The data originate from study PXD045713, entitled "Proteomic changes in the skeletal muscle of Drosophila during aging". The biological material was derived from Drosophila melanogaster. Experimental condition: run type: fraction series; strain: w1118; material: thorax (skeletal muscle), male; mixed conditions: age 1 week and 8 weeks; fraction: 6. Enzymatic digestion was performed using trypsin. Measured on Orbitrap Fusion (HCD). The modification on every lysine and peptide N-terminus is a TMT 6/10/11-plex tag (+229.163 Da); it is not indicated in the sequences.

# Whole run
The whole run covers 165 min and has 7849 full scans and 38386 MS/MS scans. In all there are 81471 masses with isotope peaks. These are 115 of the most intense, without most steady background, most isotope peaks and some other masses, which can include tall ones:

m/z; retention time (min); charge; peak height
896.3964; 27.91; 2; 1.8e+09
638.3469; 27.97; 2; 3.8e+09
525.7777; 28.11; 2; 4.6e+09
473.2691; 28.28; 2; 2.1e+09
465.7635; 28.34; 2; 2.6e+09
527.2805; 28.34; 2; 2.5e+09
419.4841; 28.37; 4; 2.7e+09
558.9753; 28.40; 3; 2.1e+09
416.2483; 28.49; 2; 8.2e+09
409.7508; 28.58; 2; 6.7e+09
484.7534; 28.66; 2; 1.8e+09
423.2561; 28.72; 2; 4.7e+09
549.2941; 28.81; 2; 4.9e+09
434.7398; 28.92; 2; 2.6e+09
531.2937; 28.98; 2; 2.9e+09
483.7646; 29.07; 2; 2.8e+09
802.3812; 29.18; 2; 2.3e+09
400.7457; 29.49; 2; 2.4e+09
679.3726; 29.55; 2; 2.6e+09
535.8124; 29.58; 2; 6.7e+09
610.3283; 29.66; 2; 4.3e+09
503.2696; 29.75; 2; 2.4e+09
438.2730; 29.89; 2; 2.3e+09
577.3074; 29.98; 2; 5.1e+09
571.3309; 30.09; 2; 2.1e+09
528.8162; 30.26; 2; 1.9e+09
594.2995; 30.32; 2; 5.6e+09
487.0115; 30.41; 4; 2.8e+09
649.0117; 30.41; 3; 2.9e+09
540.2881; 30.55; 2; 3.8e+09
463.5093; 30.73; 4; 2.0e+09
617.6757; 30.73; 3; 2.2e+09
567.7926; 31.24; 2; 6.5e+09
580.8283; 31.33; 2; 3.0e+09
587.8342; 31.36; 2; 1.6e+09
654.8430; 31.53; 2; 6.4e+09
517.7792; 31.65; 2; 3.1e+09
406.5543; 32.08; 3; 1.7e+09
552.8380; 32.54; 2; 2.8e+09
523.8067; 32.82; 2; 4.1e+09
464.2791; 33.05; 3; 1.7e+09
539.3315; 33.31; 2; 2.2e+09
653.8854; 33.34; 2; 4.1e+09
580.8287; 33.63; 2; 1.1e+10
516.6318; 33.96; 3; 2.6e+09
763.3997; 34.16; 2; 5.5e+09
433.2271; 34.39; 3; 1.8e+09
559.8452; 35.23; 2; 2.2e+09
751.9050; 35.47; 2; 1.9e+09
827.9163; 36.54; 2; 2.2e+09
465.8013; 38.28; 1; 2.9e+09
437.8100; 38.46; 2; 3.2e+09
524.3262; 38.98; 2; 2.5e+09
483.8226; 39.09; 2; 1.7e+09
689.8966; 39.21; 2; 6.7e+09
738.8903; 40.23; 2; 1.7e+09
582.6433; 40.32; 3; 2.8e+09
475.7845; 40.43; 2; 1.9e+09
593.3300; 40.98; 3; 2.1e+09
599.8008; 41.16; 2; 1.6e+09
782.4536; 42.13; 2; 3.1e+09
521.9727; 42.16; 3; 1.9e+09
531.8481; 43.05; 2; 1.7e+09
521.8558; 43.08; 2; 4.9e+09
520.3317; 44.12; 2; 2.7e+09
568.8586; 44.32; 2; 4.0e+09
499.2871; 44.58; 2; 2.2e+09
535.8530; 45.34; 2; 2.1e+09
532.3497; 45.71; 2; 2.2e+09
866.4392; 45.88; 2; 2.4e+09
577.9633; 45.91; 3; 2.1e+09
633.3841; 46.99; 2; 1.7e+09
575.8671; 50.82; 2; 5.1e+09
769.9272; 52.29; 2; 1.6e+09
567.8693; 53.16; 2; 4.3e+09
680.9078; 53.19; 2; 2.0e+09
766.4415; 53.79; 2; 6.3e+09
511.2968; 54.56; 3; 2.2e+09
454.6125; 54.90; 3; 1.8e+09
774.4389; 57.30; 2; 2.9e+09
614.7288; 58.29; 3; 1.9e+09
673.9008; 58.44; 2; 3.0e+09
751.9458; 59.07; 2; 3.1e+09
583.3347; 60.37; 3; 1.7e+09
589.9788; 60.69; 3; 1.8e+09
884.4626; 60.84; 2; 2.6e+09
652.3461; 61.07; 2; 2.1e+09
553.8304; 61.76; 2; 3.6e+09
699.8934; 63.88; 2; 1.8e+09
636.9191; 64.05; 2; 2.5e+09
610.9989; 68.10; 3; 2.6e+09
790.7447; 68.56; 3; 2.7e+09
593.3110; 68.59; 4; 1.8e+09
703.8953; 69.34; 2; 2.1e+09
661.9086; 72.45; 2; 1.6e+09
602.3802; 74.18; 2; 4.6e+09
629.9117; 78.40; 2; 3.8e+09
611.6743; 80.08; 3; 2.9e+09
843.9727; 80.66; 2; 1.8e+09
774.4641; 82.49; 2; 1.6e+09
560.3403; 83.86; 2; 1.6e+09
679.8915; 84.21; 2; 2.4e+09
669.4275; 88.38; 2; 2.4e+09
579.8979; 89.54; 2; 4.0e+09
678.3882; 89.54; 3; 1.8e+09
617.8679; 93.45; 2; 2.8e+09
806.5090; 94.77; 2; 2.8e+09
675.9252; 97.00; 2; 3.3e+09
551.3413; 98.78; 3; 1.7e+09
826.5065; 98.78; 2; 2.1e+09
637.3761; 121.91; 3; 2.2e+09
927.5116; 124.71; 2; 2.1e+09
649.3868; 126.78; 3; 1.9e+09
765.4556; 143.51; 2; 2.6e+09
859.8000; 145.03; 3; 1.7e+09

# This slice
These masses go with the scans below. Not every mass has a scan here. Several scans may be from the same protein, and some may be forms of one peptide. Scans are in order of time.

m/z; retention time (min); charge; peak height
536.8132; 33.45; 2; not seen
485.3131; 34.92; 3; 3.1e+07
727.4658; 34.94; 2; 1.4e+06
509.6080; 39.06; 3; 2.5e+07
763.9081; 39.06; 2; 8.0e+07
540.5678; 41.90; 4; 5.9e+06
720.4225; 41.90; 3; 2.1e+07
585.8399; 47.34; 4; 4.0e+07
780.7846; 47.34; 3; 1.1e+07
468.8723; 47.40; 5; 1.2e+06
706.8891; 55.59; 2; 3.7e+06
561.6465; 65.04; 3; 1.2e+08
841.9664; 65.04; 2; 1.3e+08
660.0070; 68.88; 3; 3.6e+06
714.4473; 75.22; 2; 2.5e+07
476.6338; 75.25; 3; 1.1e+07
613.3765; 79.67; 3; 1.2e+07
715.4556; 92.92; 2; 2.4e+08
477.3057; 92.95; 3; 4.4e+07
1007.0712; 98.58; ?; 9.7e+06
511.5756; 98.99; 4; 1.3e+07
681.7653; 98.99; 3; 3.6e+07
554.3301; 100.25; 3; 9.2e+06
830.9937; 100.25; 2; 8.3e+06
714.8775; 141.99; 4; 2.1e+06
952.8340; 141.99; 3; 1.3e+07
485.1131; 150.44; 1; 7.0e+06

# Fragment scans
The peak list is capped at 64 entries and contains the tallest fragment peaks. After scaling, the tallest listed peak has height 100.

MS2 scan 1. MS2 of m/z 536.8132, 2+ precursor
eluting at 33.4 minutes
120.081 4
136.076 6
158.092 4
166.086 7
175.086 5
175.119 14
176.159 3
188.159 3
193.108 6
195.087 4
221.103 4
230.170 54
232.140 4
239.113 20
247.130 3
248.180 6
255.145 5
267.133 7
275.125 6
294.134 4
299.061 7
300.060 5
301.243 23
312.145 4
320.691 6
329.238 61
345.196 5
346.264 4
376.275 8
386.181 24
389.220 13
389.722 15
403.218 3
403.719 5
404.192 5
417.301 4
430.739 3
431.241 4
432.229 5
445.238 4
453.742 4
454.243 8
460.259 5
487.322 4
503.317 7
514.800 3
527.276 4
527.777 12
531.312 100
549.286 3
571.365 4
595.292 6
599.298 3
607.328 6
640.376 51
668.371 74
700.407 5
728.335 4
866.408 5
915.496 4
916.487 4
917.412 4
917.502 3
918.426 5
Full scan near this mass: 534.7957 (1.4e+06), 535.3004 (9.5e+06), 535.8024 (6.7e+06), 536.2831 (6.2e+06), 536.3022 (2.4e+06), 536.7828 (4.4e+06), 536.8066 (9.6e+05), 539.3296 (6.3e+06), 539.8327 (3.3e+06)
Candidate: VIEETPR (probable)
Matched peaks: 329.238 is b1 | 230.170 is tag ion | 301.243 is a1 | 175.119 is y1 | 255.145 is y2-NH3 | 700.407 is b4 | 158.092 is y1-NH3 | 571.365 is b3

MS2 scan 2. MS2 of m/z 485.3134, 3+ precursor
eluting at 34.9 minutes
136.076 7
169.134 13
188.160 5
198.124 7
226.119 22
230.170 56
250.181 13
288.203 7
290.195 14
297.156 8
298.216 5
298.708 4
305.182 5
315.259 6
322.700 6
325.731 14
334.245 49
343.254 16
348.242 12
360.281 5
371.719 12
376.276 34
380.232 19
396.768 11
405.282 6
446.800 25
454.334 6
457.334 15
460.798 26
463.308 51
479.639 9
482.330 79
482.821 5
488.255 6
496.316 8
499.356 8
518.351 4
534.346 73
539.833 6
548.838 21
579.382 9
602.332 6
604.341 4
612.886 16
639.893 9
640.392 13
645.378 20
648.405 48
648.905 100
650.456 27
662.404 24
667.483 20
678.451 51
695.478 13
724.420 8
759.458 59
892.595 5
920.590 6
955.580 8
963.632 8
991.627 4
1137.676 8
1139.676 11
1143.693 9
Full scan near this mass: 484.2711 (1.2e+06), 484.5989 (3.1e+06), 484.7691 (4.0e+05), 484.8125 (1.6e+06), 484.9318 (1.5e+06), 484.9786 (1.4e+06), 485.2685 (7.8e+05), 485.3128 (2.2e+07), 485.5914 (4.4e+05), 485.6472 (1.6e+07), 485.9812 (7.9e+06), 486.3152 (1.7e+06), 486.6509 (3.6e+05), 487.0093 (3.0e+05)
Candidate: LRPVPQASK (secure)
Matched peaks: 482.330 is b2-NH3 | 534.346 is y3 | 759.458 is y5 | 230.170 is tag ion | 678.451 is b4-NH3 | 463.308 is y2 | 376.276 is y1 | 460.798 is b6++ | 662.404 is y4 | 226.119 is internal PQ | 645.378 is y4-NH3 | 667.483 is a4 | 380.232 is y5++ | 343.254 is b1 | 290.195 is b3-NH3++ | 695.478 is b4 | 250.181 is b2++ | 348.242 is b4++ | 371.719 is y5-NH3++ | 396.768 is b5++ | 479.639 is precursor-NH3+++ | 579.382 is b3-NH3 | 499.356 is b2 | 496.316 is b7++ | 955.580 is y7 | 297.156 is internal PQA | 963.632 is a7 | 198.124 is internal PQ-CO | 322.700 is y4-H2O++ | 920.590 is b6 | 539.833 is b8++ | 315.259 is a1 | 892.595 is a6 | 298.708 is b3++ | 991.627 is b7

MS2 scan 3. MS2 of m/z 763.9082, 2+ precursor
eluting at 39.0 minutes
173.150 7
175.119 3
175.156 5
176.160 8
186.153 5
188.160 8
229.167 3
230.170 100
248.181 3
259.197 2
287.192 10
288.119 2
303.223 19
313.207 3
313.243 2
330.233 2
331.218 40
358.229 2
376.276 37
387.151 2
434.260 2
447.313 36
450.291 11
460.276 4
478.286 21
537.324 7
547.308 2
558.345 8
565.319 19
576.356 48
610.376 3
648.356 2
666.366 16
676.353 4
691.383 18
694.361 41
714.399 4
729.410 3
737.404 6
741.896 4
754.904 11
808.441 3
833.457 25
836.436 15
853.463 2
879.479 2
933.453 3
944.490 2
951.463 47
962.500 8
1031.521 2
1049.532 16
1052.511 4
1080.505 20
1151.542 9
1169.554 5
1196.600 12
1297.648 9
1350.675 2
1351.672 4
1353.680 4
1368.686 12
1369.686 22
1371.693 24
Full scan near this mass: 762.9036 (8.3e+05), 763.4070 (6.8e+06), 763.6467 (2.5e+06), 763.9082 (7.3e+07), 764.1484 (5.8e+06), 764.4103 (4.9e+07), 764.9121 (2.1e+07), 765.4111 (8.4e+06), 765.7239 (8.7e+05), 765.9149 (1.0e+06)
Candidate: TFSEAADEAK (secure)
Matched peaks: 230.170 is tag ion | 576.356 is y3 | 951.463 is b7 | 694.361 is b4 | 331.218 is b1 | 376.276 is y1 | 447.313 is y2 | 833.457 is y6 | 478.286 is b2 | 1080.505 is b8 | 303.223 is a1 | 565.319 is b3 | 691.383 is y4 | 666.366 is a4 | 1049.532 is y8 | 836.436 is b6 | 1196.600 is y9 | 450.291 is a2 | 754.904 is precursor-H2O++ | 1151.542 is b9 | 962.500 is y7 | 558.345 is y3-H2O | 537.324 is a3 | 676.353 is b4-H2O | 1052.511 is a8 | 460.276 is b2-H2O | 808.441 is a6 | 933.453 is b7-H2O | 547.308 is b3-H2O | 944.490 is y7-H2O | 288.119 is internal SEA | 387.151 is internal EAAD | 1031.521 is y8-H2O

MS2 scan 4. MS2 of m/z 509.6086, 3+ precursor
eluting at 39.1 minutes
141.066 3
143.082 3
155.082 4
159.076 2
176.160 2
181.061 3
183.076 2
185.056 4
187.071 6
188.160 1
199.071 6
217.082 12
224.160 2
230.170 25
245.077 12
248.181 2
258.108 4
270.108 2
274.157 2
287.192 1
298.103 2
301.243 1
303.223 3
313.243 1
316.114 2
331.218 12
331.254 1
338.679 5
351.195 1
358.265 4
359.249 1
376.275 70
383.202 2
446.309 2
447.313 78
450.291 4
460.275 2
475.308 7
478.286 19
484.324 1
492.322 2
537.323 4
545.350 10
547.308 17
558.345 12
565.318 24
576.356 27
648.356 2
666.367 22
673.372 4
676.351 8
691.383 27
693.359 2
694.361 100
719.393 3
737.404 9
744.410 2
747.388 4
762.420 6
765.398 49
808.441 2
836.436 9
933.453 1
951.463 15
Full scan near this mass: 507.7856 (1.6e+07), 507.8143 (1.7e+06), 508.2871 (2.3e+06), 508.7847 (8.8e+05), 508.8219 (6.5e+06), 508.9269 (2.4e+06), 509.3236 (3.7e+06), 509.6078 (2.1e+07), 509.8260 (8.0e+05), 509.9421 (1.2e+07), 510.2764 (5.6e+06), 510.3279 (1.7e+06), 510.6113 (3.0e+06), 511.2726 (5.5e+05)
The same neutral mass as scan 3, at another charge and at about the same time. The peaks in common include scan 3's b3, b4, b6, b7, y1, y2, y3 and y4.
Candidate: TFSEAADEAK (secure)
Matched peaks: 694.361 is b4 | 447.313 is y2 | 376.275 is y1 | 765.398 is b5 | 691.383 is y4 | 576.356 is y3 | 230.170 is tag ion | 565.318 is b3 | 666.367 is a4 | 478.286 is b2 | 547.308 is b3-H2O | 951.463 is b7 | 245.077 is internal DE | 558.345 is y3-H2O | 331.218 is b1 | 217.082 is internal SE | 737.404 is a5 | 836.436 is b6 | 676.351 is b4-H2O | 762.420 is y5 | 199.071 is internal SE-H2O | 187.071 is internal AD | 537.323 is a3 | 358.265 is y1-H2O | 258.108 is internal AAD | 450.291 is a2 | 673.372 is y4-H2O | 747.388 is b5-H2O | 143.082 is internal AA | 303.223 is a1 | 159.076 is internal AD-CO | 808.441 is a6 | 224.160 is y2++ | 316.114 is internal ADE | 744.410 is y5-H2O | 460.275 is b2-H2O | 298.103 is internal ADE-H2O | 359.249 is y1-NH3 | 933.453 is b7-H2O

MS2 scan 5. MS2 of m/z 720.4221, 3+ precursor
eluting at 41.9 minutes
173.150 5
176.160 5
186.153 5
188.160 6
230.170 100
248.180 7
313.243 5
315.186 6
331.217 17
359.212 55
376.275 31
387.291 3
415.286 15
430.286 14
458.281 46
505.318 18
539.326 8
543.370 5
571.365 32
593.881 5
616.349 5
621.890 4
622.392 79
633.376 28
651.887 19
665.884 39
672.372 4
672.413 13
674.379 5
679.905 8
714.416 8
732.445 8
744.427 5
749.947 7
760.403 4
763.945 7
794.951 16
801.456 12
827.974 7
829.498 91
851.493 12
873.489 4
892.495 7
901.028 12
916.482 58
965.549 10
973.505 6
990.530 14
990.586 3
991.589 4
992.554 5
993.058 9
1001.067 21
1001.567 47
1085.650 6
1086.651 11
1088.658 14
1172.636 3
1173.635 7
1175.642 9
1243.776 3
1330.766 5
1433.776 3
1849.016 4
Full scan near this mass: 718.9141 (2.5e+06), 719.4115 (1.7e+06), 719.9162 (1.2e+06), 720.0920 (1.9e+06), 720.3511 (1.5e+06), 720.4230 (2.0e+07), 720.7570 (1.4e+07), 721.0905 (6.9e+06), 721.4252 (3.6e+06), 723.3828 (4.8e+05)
Candidate: EVITEDGKPVQEK (secure)
Matched peaks: 230.170 is tag ion | 829.498 is y5 | 622.392 is y7++ | 916.482 is b6 | 359.212 is b1 | 458.281 is b2 | 665.884 is b8++ | 571.365 is b3 | 376.275 is y1 | 633.376 is y3 | 505.318 is y2 | 331.217 is a1 | 794.951 is y10++ | 415.286 is internal GK | 430.286 is a2 | 672.413 is b4 | 801.456 is b5 | 851.493 is y11++ | 901.028 is y12++ | 679.905 is y8++ | 732.445 is y4 | 714.416 is b9++ | 763.945 is b10++ | 892.495 is b12++ | 827.974 is b11++ | 973.505 is b7 | 543.370 is a3 | 616.349 is y3-NH3 | 744.427 is y9++ | 593.881 is y6++ | 1330.766 is b8 | 387.291 is internal GK-CO | 1243.776 is y7

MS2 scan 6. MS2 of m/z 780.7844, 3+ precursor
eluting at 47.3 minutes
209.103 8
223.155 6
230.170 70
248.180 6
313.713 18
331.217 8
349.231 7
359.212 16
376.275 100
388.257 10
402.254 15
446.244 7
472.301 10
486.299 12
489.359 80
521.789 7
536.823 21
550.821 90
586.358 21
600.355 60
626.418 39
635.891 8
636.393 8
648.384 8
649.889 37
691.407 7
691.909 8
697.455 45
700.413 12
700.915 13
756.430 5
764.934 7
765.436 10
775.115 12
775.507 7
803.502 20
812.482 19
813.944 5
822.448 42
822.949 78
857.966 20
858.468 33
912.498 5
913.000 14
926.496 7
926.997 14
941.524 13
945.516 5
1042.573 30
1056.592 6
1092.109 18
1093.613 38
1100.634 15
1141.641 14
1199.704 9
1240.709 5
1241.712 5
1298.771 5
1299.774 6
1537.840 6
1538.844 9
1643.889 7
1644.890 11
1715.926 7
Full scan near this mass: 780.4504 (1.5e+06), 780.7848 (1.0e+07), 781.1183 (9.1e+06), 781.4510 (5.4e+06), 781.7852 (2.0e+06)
Candidate: ESKPAEVVTEDAHIK (secure)
Matched peaks: 376.275 is y1 | 550.821 is b6++ | 489.359 is y2 | 822.949 is b11++ M+1 | 230.170 is tag ion | 600.355 is b7++ | 697.455 is y4 | 822.448 is b11++ | 626.418 is y3 | 649.889 is b8++ | 858.468 is b12++ M+1 | 1042.573 is y7 | 803.502 is b3 | 857.966 is b12++ | 812.482 is y5 | 313.713 is y3++ | 359.212 is b1 | 402.254 is b3++ | 1100.634 is b6 | 1141.641 is y8 | 926.997 is b13++ M+1 | 941.524 is y6 | 700.915 is b9++ M+1 | 775.115 is precursor-NH3+++ | 700.413 is b9++ | 486.299 is b5++ | 1644.890 is b11 M+1 | 765.436 is b10++ M+1 | 1199.704 is b7 | 1538.844 is y12 M+1 | 691.909 is b9-H2O++ M+1 | 209.103 is internal AH | 331.217 is a1 | 446.244 is b2 | 691.407 is b9-H2O++ | 349.231 is y4++ | 764.934 is b10++ | 521.789 is y7++ | 1643.889 is b11 | 775.507 is a3 | 926.496 is b13++ | 1299.774 is b8 M+1 | 1537.840 is y12 | 1241.712 is y9 M+1 | 1240.709 is y9 | 1298.771 is b8

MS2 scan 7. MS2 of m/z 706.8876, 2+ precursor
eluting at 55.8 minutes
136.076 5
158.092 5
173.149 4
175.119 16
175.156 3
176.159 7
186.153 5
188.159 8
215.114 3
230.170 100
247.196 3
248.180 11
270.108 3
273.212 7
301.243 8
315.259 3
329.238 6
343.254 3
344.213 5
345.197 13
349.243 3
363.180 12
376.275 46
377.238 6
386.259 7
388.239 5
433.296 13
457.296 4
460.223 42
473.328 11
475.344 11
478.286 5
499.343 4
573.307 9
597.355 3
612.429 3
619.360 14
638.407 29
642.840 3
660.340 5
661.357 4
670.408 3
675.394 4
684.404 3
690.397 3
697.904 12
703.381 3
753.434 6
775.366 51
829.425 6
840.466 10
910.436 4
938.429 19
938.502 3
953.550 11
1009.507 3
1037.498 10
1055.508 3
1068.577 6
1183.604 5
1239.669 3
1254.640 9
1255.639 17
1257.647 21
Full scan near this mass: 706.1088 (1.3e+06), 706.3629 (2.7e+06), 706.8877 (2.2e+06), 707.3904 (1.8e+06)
Candidate: DDLSDYVK (secure)
Matched peaks: 230.170 is tag ion | 775.366 is b5 | 376.275 is y1 | 460.223 is b2 | 638.407 is y3 | 938.429 is b6 | 345.197 is b1 | 953.550 is y6 | 475.344 is y2 | 840.466 is y5 | 1037.498 is b7 | 573.307 is b3 | 753.434 is y4 | 1068.577 is y7 | 136.076 is immonium Y | 660.340 is b4 | 910.436 is a6 | 1009.507 is a7

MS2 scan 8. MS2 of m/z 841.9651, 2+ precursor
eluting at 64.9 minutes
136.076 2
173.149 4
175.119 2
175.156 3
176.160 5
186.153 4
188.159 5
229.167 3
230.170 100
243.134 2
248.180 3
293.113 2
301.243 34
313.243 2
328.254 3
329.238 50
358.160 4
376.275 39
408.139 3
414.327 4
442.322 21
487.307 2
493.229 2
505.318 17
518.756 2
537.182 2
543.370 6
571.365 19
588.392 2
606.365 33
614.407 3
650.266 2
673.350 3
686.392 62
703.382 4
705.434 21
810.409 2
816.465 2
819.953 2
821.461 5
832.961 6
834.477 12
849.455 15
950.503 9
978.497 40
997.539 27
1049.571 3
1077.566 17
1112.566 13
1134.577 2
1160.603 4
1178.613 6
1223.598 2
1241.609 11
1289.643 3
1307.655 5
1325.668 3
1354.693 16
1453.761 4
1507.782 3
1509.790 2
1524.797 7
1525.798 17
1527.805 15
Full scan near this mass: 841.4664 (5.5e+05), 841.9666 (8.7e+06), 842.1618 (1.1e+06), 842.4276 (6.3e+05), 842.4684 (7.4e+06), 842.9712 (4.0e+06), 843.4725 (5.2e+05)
Candidate: VLEDYEVTEK (secure)
Matched peaks: 230.170 is tag ion | 686.392 is b4 | 329.238 is b1 | 978.497 is b6 | 376.275 is y1 | 301.243 is a1 | 606.365 is y3 | 997.539 is y6 | 442.322 is b2 | 705.434 is y4 | 571.365 is b3 | 505.318 is y2 | 1077.566 is b7 | 1354.693 is y9 | 849.455 is b5 | 1112.566 is y7 | 834.477 is y5 | 1241.609 is y8 | 950.503 is a6 | 1178.613 is b8 | 543.370 is a3 | 832.961 is precursor-H2O++ | 1307.655 is b9 | 821.461 is a5 | 414.327 is a2 | 358.160 is internal LED | 1160.603 is b8-H2O | 408.139 is internal EDY | 1049.571 is a7 | 1289.643 is b9-H2O | 136.076 is immonium Y | 816.465 is y5-H2O | 293.113 is internal YE | 1223.598 is y8-H2O | 487.307 is y2-H2O | 537.182 is internal EDYE | 243.134 is internal LE | 493.229 is internal YEVT

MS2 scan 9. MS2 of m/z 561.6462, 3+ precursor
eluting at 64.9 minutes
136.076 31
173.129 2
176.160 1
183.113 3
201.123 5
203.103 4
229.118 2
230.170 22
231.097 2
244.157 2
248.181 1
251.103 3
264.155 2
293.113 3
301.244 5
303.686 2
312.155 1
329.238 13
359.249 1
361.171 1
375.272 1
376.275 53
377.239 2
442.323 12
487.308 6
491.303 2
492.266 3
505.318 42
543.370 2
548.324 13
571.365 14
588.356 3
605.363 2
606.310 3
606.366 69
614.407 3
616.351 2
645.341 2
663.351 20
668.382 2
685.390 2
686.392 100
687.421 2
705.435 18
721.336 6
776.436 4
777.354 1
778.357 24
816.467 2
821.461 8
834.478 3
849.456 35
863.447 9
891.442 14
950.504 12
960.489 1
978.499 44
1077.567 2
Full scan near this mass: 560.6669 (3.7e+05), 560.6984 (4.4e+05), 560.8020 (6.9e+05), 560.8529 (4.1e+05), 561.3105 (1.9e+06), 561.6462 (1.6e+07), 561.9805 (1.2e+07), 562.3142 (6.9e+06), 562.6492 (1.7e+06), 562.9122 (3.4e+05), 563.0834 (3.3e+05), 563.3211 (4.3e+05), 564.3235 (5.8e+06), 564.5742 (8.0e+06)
Same neutral mass as scan 8, in a different charge state and at about the same time. Shared peaks include scan 8's b5, b6, b7, y1, y2, y3, y4 and y5.
Candidate: VLEDYEVTEK (secure)
Matched peaks: 686.392 is b4 | 606.366 is y3 | 376.275 is y1 | 978.499 is b6 | 505.318 is y2 | 849.456 is b5 | 136.076 is immonium Y | 230.170 is tag ion | 705.435 is y4 | 571.365 is b3 | 329.238 is b1 | 442.323 is b2 | 950.504 is a6 | 821.461 is a5 | 487.308 is y2-H2O | 201.123 is internal VT | 301.244 is a1 | 203.103 is internal TE-CO | 183.113 is internal VT-H2O | 293.113 is internal YE | 588.356 is y3-H2O | 834.478 is y5 | 668.382 is b4-H2O | 231.097 is internal TE | 173.129 is internal VT-CO | 244.157 is y2-H2O++ | 303.686 is y3++ | 816.467 is y5-H2O | 543.370 is a3 | 1077.567 is b7 | 687.421 is y4-H2O | 229.118 is internal EV | 960.489 is b6-H2O | 359.249 is y1-NH3

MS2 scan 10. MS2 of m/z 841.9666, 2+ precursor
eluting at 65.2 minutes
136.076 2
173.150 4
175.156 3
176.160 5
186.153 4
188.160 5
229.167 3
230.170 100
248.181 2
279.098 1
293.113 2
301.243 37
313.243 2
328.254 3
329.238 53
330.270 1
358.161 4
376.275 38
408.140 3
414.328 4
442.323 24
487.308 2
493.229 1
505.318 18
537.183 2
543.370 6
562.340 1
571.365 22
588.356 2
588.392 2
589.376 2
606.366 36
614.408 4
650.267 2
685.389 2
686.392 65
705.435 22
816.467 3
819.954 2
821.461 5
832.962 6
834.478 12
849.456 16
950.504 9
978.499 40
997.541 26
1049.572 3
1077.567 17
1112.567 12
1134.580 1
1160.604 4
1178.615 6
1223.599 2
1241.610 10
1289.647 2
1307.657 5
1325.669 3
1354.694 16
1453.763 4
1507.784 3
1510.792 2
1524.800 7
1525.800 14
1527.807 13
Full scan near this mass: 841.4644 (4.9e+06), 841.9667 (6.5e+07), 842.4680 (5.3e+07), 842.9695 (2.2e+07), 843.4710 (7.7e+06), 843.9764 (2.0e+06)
Same neutral mass as scan 9, at another charge and at about the same time. Recurring here: scan 9's b5, b6, b7, y1, y2, y3, y4 and y5.
Candidate: VLEDYEVTEK (secure)
Matched peaks: 230.170 is tag ion | 686.392 is b4 | 329.238 is b1 | 978.499 is b6 | 376.275 is y1 | 301.243 is a1 | 606.366 is y3 | 997.541 is y6 | 442.323 is b2 | 705.435 is y4 | 571.365 is b3 | 505.318 is y2 | 1077.567 is b7 | 849.456 is b5 | 1354.694 is y9 | 834.478 is y5 | 1112.567 is y7 | 1241.610 is y8 | 950.504 is a6 | 1178.615 is b8 | 832.962 is precursor-H2O++ | 543.370 is a3 | 821.461 is a5 | 1307.657 is b9 | 414.328 is a2 | 358.161 is internal LED | 1160.604 is b8-H2O | 408.140 is internal EDY | 1049.572 is a7 | 816.467 is y5-H2O | 293.113 is internal YE | 1223.599 is y8-H2O | 1289.647 is b9-H2O | 487.308 is y2-H2O | 537.183 is internal EDYE | 136.076 is immonium Y | 588.356 is y3-H2O | 279.098 is internal DY | 493.229 is internal YEVT

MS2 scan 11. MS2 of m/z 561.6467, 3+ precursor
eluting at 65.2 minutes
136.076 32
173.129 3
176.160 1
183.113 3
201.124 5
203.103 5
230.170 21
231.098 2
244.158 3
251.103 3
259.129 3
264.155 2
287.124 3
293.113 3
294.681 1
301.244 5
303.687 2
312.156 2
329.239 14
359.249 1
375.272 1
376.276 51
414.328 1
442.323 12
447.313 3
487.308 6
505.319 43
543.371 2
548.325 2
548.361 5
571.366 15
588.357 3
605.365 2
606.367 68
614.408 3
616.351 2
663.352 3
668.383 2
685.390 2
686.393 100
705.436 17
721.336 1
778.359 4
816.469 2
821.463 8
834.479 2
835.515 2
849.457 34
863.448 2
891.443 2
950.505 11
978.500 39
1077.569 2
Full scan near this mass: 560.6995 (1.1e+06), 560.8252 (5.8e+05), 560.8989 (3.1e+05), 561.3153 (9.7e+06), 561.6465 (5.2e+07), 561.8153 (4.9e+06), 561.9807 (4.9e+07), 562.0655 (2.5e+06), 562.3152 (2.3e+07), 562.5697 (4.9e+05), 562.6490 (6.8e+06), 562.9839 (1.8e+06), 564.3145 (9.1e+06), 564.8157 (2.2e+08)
Same neutral mass as scan 10, at another charge and at about the same time. Recurring here: scan 10's b5, b6, b7, y1, y2, y3, y4 and y5.
Candidate: VLEDYEVTEK (secure)
Matched peaks: 686.393 is b4 | 606.367 is y3 | 376.276 is y1 | 505.319 is y2 | 978.500 is b6 | 849.457 is b5 | 136.076 is immonium Y | 230.170 is tag ion | 705.436 is y4 | 571.366 is b3 | 329.239 is b1 | 442.323 is b2 | 950.505 is a6 | 821.463 is a5 | 487.308 is y2-H2O | 301.244 is a1 | 201.124 is internal VT | 203.103 is internal TE-CO | 293.113 is internal YE | 183.113 is internal VT-H2O | 588.357 is y3-H2O | 173.129 is internal VT-CO | 244.158 is y2-H2O++ | 303.687 is y3++ | 834.479 is y5 | 231.098 is internal TE | 668.383 is b4-H2O | 816.469 is y5-H2O | 543.371 is a3 | 1077.569 is b7 | 359.249 is y1-NH3 | 414.328 is a2 | 294.681 is y3-H2O++

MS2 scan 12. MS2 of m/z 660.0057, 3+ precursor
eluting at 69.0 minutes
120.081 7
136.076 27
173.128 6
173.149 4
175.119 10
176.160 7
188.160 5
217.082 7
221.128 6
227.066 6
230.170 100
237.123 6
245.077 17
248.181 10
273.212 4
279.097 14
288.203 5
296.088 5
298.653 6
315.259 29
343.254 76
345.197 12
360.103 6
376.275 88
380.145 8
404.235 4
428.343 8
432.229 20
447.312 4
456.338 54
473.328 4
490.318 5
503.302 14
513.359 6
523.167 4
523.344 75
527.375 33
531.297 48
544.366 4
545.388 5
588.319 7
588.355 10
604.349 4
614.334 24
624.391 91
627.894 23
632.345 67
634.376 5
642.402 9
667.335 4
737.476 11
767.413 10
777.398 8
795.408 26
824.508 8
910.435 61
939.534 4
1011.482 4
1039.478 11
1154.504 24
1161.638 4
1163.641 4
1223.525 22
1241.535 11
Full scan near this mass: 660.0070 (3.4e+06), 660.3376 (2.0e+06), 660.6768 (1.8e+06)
Candidate: DSVTYDEDSLTFK (secure)
Matched peaks: 230.170 is tag ion | 624.391 is y3 | 376.275 is y1 | 523.344 is y2 | 632.345 is b4 | 910.435 is b6 | 531.297 is b3 | 136.076 is immonium Y | 795.408 is b5 | 1154.504 is b8 | 614.334 is b4-H2O | 1223.525 is b9-H2O | 432.229 is b2 | 245.077 is internal DE | 279.097 is internal YD | 503.302 is a3 | 345.197 is b1 | 1039.478 is b7 | 737.476 is y4 | 1241.535 is b9 | 767.413 is a5 | 777.398 is b5-H2O | 380.145 is internal TYD | 824.508 is y5 | 120.081 is immonium F | 217.082 is internal DE-CO | 360.103 is internal DED | 227.066 is internal DE-H2O | 604.349 is a4 | 939.534 is y6 | 523.167 is internal YDED | 1011.482 is a7 | 404.235 is a2

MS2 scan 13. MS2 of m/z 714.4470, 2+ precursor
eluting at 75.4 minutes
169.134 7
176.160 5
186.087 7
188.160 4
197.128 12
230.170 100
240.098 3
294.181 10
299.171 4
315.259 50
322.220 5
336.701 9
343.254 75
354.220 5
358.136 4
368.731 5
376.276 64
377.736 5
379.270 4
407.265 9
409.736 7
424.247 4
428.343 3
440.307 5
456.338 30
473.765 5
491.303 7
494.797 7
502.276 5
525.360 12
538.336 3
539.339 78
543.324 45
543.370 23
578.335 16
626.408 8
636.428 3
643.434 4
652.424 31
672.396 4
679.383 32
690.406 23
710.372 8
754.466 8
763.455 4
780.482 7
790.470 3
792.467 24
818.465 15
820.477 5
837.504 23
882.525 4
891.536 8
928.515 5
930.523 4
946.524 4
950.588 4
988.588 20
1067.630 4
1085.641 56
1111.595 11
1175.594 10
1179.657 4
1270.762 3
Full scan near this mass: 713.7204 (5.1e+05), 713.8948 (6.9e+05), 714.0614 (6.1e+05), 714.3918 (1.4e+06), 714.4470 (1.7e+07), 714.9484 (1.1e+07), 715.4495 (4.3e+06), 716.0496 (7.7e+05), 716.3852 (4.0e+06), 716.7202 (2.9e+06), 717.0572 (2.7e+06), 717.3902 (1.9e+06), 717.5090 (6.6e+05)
Candidate: LPPVITSDK (secure)
Matched peaks: 230.170 is tag ion | 343.254 is b1 | 376.276 is y1 | 1085.641 is y8 | 315.259 is a1 | 543.324 is y8++ | 679.383 is y4 | 792.467 is y5 | 988.588 is y7 | 578.335 is y3 | 197.128 is internal PV | 294.181 is internal PPV | 407.265 is internal PPVI | 891.536 is y6 | 491.303 is y2 | 494.797 is y7++ | 169.134 is internal PV-CO | 440.307 is b2 | 1067.630 is y8-H2O | 636.428 is b4

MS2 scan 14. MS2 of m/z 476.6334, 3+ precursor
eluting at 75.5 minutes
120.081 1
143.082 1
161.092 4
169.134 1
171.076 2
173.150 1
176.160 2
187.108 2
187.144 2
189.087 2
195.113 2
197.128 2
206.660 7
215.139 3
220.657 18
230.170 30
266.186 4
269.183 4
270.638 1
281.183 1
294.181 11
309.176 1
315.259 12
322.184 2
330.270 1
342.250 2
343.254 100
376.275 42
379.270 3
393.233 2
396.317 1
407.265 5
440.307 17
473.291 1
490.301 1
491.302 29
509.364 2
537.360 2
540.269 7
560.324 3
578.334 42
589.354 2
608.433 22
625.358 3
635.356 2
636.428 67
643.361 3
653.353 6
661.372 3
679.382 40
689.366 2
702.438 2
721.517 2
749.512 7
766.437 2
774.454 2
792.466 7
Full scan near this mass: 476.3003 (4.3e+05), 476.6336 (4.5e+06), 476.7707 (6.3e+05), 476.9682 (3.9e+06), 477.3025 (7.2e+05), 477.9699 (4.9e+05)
Same neutral mass as scan 13, in a different charge state and at about the same time. Shared peaks include scan 13's b1, b2, b4, y1, y2, y3, y4 and y5.
Candidate: LPPVITSDK (secure)
Matched peaks: 343.254 is b1 | 636.428 is b4 | 376.275 is y1 | 578.334 is y3 | 679.382 is y4 | 230.170 is tag ion | 491.302 is y2 | 608.433 is a4 | 440.307 is b2 | 315.259 is a1 | 294.181 is internal PPV | 792.466 is y5 | 749.512 is b5 | 407.265 is internal PPVI | 161.092 is internal TS-CO | 560.324 is y3-H2O | 661.372 is y4-H2O | 215.139 is internal IT | 195.113 is internal PP | 197.128 is internal PV | 187.144 is internal IT-CO | 721.517 is a5 | 537.360 is b3 | 774.454 is y5-H2O | 171.076 is internal TS-H2O | 189.087 is internal TS | 509.364 is a3 | 169.134 is internal PV-CO | 473.291 is y2-H2O

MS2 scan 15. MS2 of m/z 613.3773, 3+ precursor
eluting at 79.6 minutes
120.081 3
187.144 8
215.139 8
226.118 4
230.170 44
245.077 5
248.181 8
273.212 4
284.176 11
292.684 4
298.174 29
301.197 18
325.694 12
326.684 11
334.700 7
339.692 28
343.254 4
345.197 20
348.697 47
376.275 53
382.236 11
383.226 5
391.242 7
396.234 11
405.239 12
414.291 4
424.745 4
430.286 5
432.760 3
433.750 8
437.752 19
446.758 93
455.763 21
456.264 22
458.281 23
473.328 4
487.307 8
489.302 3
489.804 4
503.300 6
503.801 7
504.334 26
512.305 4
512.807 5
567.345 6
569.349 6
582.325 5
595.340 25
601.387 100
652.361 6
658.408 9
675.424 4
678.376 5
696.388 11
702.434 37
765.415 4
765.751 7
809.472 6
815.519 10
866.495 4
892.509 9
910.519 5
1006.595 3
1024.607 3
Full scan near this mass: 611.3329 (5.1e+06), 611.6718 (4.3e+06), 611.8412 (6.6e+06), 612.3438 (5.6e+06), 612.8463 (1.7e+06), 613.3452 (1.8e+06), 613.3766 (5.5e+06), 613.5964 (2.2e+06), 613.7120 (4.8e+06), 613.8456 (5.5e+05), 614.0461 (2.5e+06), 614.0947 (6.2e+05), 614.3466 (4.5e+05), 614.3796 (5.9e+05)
Candidate: DLHTLTLITPQK (secure)
Matched peaks: 601.387 is y3 | 446.758 is b6-H2O++ | 376.275 is y1 | 348.697 is b4++ | 230.170 is tag ion | 702.434 is y4 | 298.174 is b3++ | 339.692 is b4-H2O++ | 504.334 is y2 | 595.340 is b3 | 458.281 is b2 | 456.264 is b6++ M+1 | 455.763 is b6++ | 345.197 is b1 | 301.197 is y3++ | 405.239 is b5++ | 396.234 is b5-H2O++ | 696.388 is b4 | 815.519 is y5 | 892.509 is b6-H2O | 215.139 is internal TL | 487.307 is y2-NH3 | 187.144 is internal TL-CO | 503.801 is b7-H2O++ M+1 | 503.300 is b7-H2O++ | 567.345 is a3 | 809.472 is b5 | 430.286 is a2 | 910.519 is b6 | 678.376 is b4-H2O | 512.807 is b7++ M+1 | 512.305 is b7++ | 292.684 is y3-NH3++ | 226.118 is internal PQ

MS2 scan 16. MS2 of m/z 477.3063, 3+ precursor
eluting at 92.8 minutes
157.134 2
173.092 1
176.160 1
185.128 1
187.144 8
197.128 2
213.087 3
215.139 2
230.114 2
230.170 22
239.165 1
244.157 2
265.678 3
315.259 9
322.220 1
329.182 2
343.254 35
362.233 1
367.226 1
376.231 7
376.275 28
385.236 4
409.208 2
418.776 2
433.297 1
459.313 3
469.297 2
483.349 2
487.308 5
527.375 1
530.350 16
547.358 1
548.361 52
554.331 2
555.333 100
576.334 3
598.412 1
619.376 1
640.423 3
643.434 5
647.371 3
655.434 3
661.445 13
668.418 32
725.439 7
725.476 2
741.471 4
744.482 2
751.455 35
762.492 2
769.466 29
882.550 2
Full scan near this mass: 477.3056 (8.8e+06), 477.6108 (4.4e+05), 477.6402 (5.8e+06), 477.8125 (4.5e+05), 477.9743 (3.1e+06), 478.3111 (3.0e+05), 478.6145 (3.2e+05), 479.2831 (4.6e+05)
Candidate: LPDITLATK (secure)
Matched peaks: 555.333 is b3 | 548.361 is y3 | 343.254 is b1 | 751.455 is b5-H2O | 668.418 is b4 | 769.466 is b5 | 376.275 is y1 | 230.170 is tag ion | 530.350 is y3-H2O | 661.445 is y4 | 315.259 is a1 | 187.144 is internal IT-CO | 643.434 is y4-H2O | 741.471 is a5 | 640.423 is a4 | 265.678 is y3-H2O++ | 213.087 is internal PD | 459.313 is y2-H2O | 215.139 is internal IT | 157.134 is internal LA-CO | 762.492 is y5 | 882.550 is b6 | 744.482 is y5-H2O | 197.128 is internal IT-H2O | 185.128 is internal LA | 173.092 is internal AT | 322.220 is y4-H2O++ | 239.165 is y2++

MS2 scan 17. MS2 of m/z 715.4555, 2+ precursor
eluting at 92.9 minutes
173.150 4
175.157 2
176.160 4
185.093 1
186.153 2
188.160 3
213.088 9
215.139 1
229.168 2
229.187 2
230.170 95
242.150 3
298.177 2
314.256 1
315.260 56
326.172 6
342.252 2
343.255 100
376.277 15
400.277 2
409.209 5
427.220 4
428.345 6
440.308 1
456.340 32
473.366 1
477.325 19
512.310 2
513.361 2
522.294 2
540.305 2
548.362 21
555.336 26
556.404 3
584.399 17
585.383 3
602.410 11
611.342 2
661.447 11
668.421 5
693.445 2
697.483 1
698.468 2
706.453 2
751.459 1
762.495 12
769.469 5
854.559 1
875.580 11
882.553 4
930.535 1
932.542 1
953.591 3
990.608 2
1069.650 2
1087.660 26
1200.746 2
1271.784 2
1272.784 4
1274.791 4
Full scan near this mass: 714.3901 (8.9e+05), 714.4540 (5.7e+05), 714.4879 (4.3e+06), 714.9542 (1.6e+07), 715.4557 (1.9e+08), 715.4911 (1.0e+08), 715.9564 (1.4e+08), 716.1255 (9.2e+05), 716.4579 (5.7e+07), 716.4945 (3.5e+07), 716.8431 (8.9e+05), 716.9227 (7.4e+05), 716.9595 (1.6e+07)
The same neutral mass as scan 16, in a different charge state and at about the same time. Shared peaks include scan 16's b3, b4, b5, b6, y1, y3, y4 and y5.
Candidate: LPDITLATK (secure)
Matched peaks: 343.255 is b1 | 230.170 is tag ion | 315.260 is a1 | 1087.660 is y8 | 555.336 is b3 | 548.362 is y3 | 477.325 is y2 | 376.277 is y1 | 762.495 is y5 | 661.447 is y4 | 875.580 is y6 | 213.088 is internal PD | 326.172 is internal PDI | 769.469 is b5 | 668.421 is b4 | 427.220 is internal PDIT | 882.553 is b6 | 953.591 is b7 | 706.453 is precursor-H2O++ | 540.305 is internal PDITL | 990.608 is y7 | 611.342 is internal PDITLA | 1069.650 is y8-H2O | 854.559 is a6 | 215.139 is internal IT | 751.459 is b5-H2O | 440.308 is b2 | 185.093 is internal PD-CO

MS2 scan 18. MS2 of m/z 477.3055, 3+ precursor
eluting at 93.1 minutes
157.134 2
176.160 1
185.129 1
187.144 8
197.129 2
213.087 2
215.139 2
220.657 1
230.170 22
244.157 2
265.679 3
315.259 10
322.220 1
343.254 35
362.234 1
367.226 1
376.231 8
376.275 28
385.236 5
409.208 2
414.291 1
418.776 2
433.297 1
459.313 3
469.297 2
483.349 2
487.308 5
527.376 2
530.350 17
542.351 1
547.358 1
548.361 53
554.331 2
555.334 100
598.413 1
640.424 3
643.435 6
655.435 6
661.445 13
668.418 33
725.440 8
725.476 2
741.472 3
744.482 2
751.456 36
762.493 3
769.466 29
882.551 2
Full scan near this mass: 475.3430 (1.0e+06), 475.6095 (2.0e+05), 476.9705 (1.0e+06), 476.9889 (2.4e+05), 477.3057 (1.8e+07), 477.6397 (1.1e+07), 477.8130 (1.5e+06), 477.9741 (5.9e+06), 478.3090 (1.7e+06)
Same neutral mass as scan 17, at another charge and at about the same time. Shared peaks include scan 17's b3, b4, b5, b6, y1, y3, y4 and y5.
Candidate: LPDITLATK (secure)
Matched peaks: 555.334 is b3 | 548.361 is y3 | 751.456 is b5-H2O | 343.254 is b1 | 668.418 is b4 | 769.466 is b5 | 376.275 is y1 | 230.170 is tag ion | 530.350 is y3-H2O | 661.445 is y4 | 315.259 is a1 | 187.144 is internal IT-CO | 643.435 is y4-H2O | 741.472 is a5 | 640.424 is a4 | 265.679 is y3-H2O++ | 459.313 is y2-H2O | 762.493 is y5 | 215.139 is internal IT | 213.087 is internal PD | 157.134 is internal LA-CO | 882.551 is b6 | 197.129 is internal IT-H2O | 744.482 is y5-H2O | 185.129 is internal LA | 322.220 is y4-H2O++

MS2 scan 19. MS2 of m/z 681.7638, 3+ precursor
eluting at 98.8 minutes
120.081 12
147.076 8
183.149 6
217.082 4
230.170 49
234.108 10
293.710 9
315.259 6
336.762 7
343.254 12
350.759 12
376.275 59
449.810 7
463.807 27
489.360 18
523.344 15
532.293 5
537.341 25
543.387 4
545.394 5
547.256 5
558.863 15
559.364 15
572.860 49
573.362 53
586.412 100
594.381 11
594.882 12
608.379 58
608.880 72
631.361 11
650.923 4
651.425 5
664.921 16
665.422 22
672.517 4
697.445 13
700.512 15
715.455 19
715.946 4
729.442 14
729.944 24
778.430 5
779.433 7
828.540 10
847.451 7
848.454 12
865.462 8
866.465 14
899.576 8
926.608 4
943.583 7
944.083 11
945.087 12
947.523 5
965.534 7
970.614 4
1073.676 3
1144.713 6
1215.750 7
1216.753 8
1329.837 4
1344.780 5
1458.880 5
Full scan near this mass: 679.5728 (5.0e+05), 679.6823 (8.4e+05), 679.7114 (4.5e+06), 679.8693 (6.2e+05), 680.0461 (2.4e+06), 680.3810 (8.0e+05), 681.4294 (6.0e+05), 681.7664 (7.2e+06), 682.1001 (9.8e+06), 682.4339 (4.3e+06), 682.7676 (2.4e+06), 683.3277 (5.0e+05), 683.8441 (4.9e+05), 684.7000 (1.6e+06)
Candidate: LKPEFAALEPIK (secure)
Matched peaks: 586.412 is y3 | 608.880 is b7++ M+1 | 376.275 is y1 | 608.379 is b7++ | 573.362 is b6++ M+1 | 230.170 is tag ion | 572.860 is b6++ | 463.807 is b4++ | 537.341 is b5++ | 729.944 is b9++ M+1 | 665.422 is b8++ M+1 | 715.455 is y4 | 489.360 is y2 | 664.921 is b8++ | 700.512 is b2 | 729.442 is b9++ | 697.445 is y4-H2O | 350.759 is b2++ | 343.254 is b1 | 120.081 is immonium F | 828.540 is y5 | 293.710 is y3++ | 1216.753 is b7 M+1 | 899.576 is y6 | 1215.750 is b7 | 315.259 is a1 | 1144.713 is b6 | 926.608 is b4 | 672.517 is a2 | 970.614 is y7 | 1073.676 is b5

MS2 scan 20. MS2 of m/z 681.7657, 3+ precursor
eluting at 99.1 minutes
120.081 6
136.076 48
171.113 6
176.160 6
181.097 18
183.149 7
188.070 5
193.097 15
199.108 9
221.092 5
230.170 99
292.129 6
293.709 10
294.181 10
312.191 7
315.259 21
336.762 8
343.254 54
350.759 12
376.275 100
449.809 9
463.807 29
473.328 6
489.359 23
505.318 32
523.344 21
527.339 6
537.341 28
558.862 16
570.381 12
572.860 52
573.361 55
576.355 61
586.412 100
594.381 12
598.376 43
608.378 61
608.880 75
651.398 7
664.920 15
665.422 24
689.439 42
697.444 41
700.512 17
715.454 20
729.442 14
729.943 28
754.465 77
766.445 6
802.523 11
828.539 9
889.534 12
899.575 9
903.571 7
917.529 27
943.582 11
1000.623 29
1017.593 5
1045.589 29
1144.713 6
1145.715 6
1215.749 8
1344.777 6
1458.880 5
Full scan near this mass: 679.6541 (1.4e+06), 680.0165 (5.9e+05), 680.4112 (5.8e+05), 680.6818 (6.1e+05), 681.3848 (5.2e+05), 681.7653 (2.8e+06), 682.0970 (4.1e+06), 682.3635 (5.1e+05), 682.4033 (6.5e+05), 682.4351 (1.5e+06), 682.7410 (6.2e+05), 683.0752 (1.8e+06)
The same precursor as scan 19 and at about the same time. Recurring here: that scan's b9++, y1, y2, y3, y3++, y4, y5 and y6.
Candidate: LKPEFAALEPIK (secure)
Matched peaks: 586.412 is y3 | 376.275 is y1 | 230.170 is tag ion | 608.880 is b7++ M+1 | 608.378 is b7++ | 573.361 is b6++ M+1 | 343.254 is b1 | 572.860 is b6++ | 697.444 is y4-H2O | 463.807 is b4++ | 537.341 is b5++ | 665.422 is b8++ M+1 | 489.359 is y2 | 315.259 is a1 | 715.454 is y4 | 700.512 is b2 | 664.920 is b8++ | 729.442 is b9++ | 350.759 is b2++ | 293.709 is y3++ | 828.539 is y5 | 899.575 is y6 | 1215.749 is b7 | 1145.715 is b6 M+1 | 1144.713 is b6 | 120.081 is immonium F

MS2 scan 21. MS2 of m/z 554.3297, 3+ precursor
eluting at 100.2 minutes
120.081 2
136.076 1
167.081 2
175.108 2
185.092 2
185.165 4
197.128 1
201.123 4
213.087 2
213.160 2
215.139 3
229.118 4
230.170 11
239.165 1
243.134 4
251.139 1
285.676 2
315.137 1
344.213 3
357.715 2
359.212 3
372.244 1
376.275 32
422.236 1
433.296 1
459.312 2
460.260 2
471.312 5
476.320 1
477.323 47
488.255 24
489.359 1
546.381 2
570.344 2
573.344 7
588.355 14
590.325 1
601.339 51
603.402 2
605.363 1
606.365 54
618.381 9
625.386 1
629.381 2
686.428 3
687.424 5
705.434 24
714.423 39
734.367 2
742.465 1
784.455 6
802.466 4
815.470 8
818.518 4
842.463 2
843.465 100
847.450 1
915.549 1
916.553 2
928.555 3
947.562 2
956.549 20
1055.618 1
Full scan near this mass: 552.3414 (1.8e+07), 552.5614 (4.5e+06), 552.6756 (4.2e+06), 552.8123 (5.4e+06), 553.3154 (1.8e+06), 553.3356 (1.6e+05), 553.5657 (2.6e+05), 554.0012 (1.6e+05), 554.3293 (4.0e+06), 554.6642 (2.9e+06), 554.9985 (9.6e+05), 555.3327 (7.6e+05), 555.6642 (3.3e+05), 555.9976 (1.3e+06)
Candidate: EEIIEIVETK (secure)
Matched peaks: 843.465 is b5 | 606.365 is y3 | 601.339 is b3 | 477.323 is y2 | 714.423 is b4 | 376.275 is y1 | 488.255 is b2 | 705.434 is y4 | 956.549 is b6 | 588.355 is y3-H2O | 230.170 is tag ion | 815.470 is a5 | 573.344 is a3 | 687.424 is y4-H2O | 818.518 is y5 | 201.123 is internal VE-CO | 243.134 is internal EI | 229.118 is internal VE | 185.165 is internal IV-CO | 359.212 is b1 | 215.139 is internal EI-CO | 344.213 is y4-H2O++ | 686.428 is a4 | 928.555 is a6 | 460.260 is a2 | 459.312 is y2-H2O | 213.160 is internal IV | 947.562 is y6 | 239.165 is y2++ | 1055.618 is b7

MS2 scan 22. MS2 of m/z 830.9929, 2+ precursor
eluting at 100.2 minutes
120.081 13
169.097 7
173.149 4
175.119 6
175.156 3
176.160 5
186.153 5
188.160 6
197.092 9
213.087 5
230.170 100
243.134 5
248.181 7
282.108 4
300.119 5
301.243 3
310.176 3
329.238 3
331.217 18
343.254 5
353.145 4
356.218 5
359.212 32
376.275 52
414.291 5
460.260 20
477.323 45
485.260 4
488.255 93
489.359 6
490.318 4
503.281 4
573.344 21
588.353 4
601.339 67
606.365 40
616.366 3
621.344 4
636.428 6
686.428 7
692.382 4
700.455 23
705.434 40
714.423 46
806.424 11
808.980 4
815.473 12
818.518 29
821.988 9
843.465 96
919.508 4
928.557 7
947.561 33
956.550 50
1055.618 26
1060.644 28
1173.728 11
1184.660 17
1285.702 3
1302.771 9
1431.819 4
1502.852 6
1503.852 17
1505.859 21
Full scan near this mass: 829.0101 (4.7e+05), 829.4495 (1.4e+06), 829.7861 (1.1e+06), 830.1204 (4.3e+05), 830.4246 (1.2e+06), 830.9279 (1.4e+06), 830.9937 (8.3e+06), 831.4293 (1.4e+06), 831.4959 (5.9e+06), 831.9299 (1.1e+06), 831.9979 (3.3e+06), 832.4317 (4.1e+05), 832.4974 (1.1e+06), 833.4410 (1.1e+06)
The same neutral mass as scan 21, at another charge and at about the same time. Recurring here: scan 21's b6, b7, y1, y2, y3, y4, y5 and y6.
Candidate: EEIIEIVETK (secure)
Matched peaks: 230.170 is tag ion | 843.465 is b5 | 488.255 is b2 | 601.339 is b3 | 376.275 is y1 | 956.550 is b6 | 714.423 is b4 | 477.323 is y2 | 705.434 is y4 | 606.365 is y3 | 947.561 is y6 | 359.212 is b1 | 818.518 is y5 | 1060.644 is y7 | 1055.618 is b7 | 573.344 is a3 | 460.260 is a2 | 331.217 is a1 | 1184.660 is b8 | 815.473 is a5 | 1173.728 is y8 | 821.988 is precursor-H2O++ | 1302.771 is y9 | 686.428 is a4 | 928.557 is a6 | 243.134 is internal EI | 356.218 is internal EII | 485.260 is internal EIIE | 588.353 is y3-H2O | 1285.702 is b9

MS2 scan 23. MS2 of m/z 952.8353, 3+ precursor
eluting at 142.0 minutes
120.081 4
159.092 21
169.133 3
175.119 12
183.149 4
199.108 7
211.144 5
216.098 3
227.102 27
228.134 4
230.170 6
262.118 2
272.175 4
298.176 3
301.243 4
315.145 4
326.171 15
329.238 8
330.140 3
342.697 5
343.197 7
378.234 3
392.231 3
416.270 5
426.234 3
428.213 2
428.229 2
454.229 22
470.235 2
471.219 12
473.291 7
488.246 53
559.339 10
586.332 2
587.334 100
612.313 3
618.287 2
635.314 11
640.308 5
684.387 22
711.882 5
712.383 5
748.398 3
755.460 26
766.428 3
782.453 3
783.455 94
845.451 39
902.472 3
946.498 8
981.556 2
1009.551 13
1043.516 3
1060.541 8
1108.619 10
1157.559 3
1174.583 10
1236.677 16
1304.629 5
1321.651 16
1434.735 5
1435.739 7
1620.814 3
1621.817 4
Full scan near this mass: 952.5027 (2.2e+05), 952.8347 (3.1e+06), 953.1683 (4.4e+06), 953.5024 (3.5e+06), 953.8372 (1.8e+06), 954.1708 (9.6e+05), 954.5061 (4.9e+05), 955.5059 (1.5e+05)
Candidate: VSGNPVPEVQWLFNNTPLFPSER (secure)
Matched peaks: 587.334 is b4 | 783.455 is b6 | 488.246 is y4 | 845.451 is y7 | 227.102 is internal PE | 755.460 is a6 | 454.229 is internal PEVQ | 684.387 is b5 | 159.092 is immonium W | 1236.677 is b10 | 1321.651 is y11 | 326.171 is internal VPE | 1009.551 is b8 | 471.219 is y4-NH3 | 175.119 is y1 | 635.314 is y5 | 1174.583 is y10 | 1108.619 is b9 | 559.339 is a4 | 946.498 is y8 | 1060.541 is y9 | 329.238 is b1 | 473.291 is b3 | 199.108 is internal TP | 1435.739 is y12 M+1 | 230.170 is tag ion | 211.144 is internal PL | 1434.735 is y12 | 640.308 is internal PEVQW | 416.270 is b2 | 1304.629 is y11-NH3 | 183.149 is internal PL-CO | 1621.817 is y13 M+1 | 120.081 is immonium F | 315.145 is internal QW | 228.134 is internal VQ | 301.243 is a1 | 1157.559 is y10-NH3 | 1620.814 is y13 | 766.428 is b6-NH3 | 330.140 is internal NNT | 426.234 is internal NTPL | 1043.516 is y9-NH3 | 216.098 is internal NT | 748.398 is y6 | 428.229 is internal QWL | 981.556 is a8 | 618.287 is y5-NH3 | 262.118 is internal FN | 470.235 is y4-H2O

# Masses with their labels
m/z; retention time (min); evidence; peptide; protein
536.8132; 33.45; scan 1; VIEETPR; sls
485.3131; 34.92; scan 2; LRPVPQASK; sls
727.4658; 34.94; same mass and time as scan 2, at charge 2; LRPVPQASK; sls
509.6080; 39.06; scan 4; TFSEAADEAK; sls
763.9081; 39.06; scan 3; TFSEAADEAK; sls
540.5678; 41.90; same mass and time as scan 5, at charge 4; EVITEDGKPVQEK; sls
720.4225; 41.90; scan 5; EVITEDGKPVQEK; sls
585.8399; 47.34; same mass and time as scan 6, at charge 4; ESKPAEVVTEDAHIK; sls
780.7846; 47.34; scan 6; ESKPAEVVTEDAHIK; sls
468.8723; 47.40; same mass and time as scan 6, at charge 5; ESKPAEVVTEDAHIK; sls
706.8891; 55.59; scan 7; DDLSDYVK; sls
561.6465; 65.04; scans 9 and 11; VLEDYEVTEK; sls
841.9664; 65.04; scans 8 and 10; VLEDYEVTEK; sls
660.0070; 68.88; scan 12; DSVTYDEDSLTFK; sls
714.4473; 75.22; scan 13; LPPVITSDK; sls
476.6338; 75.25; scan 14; LPPVITSDK; sls
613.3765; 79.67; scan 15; DLHTLTLITPQK; sls
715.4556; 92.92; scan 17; LPDITLATK; sls
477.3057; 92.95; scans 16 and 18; LPDITLATK; sls
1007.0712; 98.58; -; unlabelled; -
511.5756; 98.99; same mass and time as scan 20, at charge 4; LKPEFAALEPIK; sls
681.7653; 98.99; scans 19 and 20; LKPEFAALEPIK; sls
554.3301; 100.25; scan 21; EEIIEIVETK; sls
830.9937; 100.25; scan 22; EEIIEIVETK; sls
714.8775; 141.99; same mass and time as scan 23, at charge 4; VSGNPVPEVQWLFNNTPLFPSER; sls
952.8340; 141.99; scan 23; VSGNPVPEVQWLFNNTPLFPSER; sls
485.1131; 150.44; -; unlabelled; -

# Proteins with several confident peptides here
- Scans 1, 2, 3, 4, 5, 6, 7, 8, 9, 10, 11, 12, 13, 14, 15, 16, 17, 18, 19, 20, 21, 22 and 23: 14 peptides of Titin (sls, Q9I7U4). These scans cover residues 13868-13877, 14484-14496, 14567-14574, 14831-14842, 15139-15147, 15618-15632, 15731-15737, 16281-16290, 16368-16380, 16776-16787, 16846-16868, 17012-17021, 17192-17200 and 17276-17284 of its 18141 residues.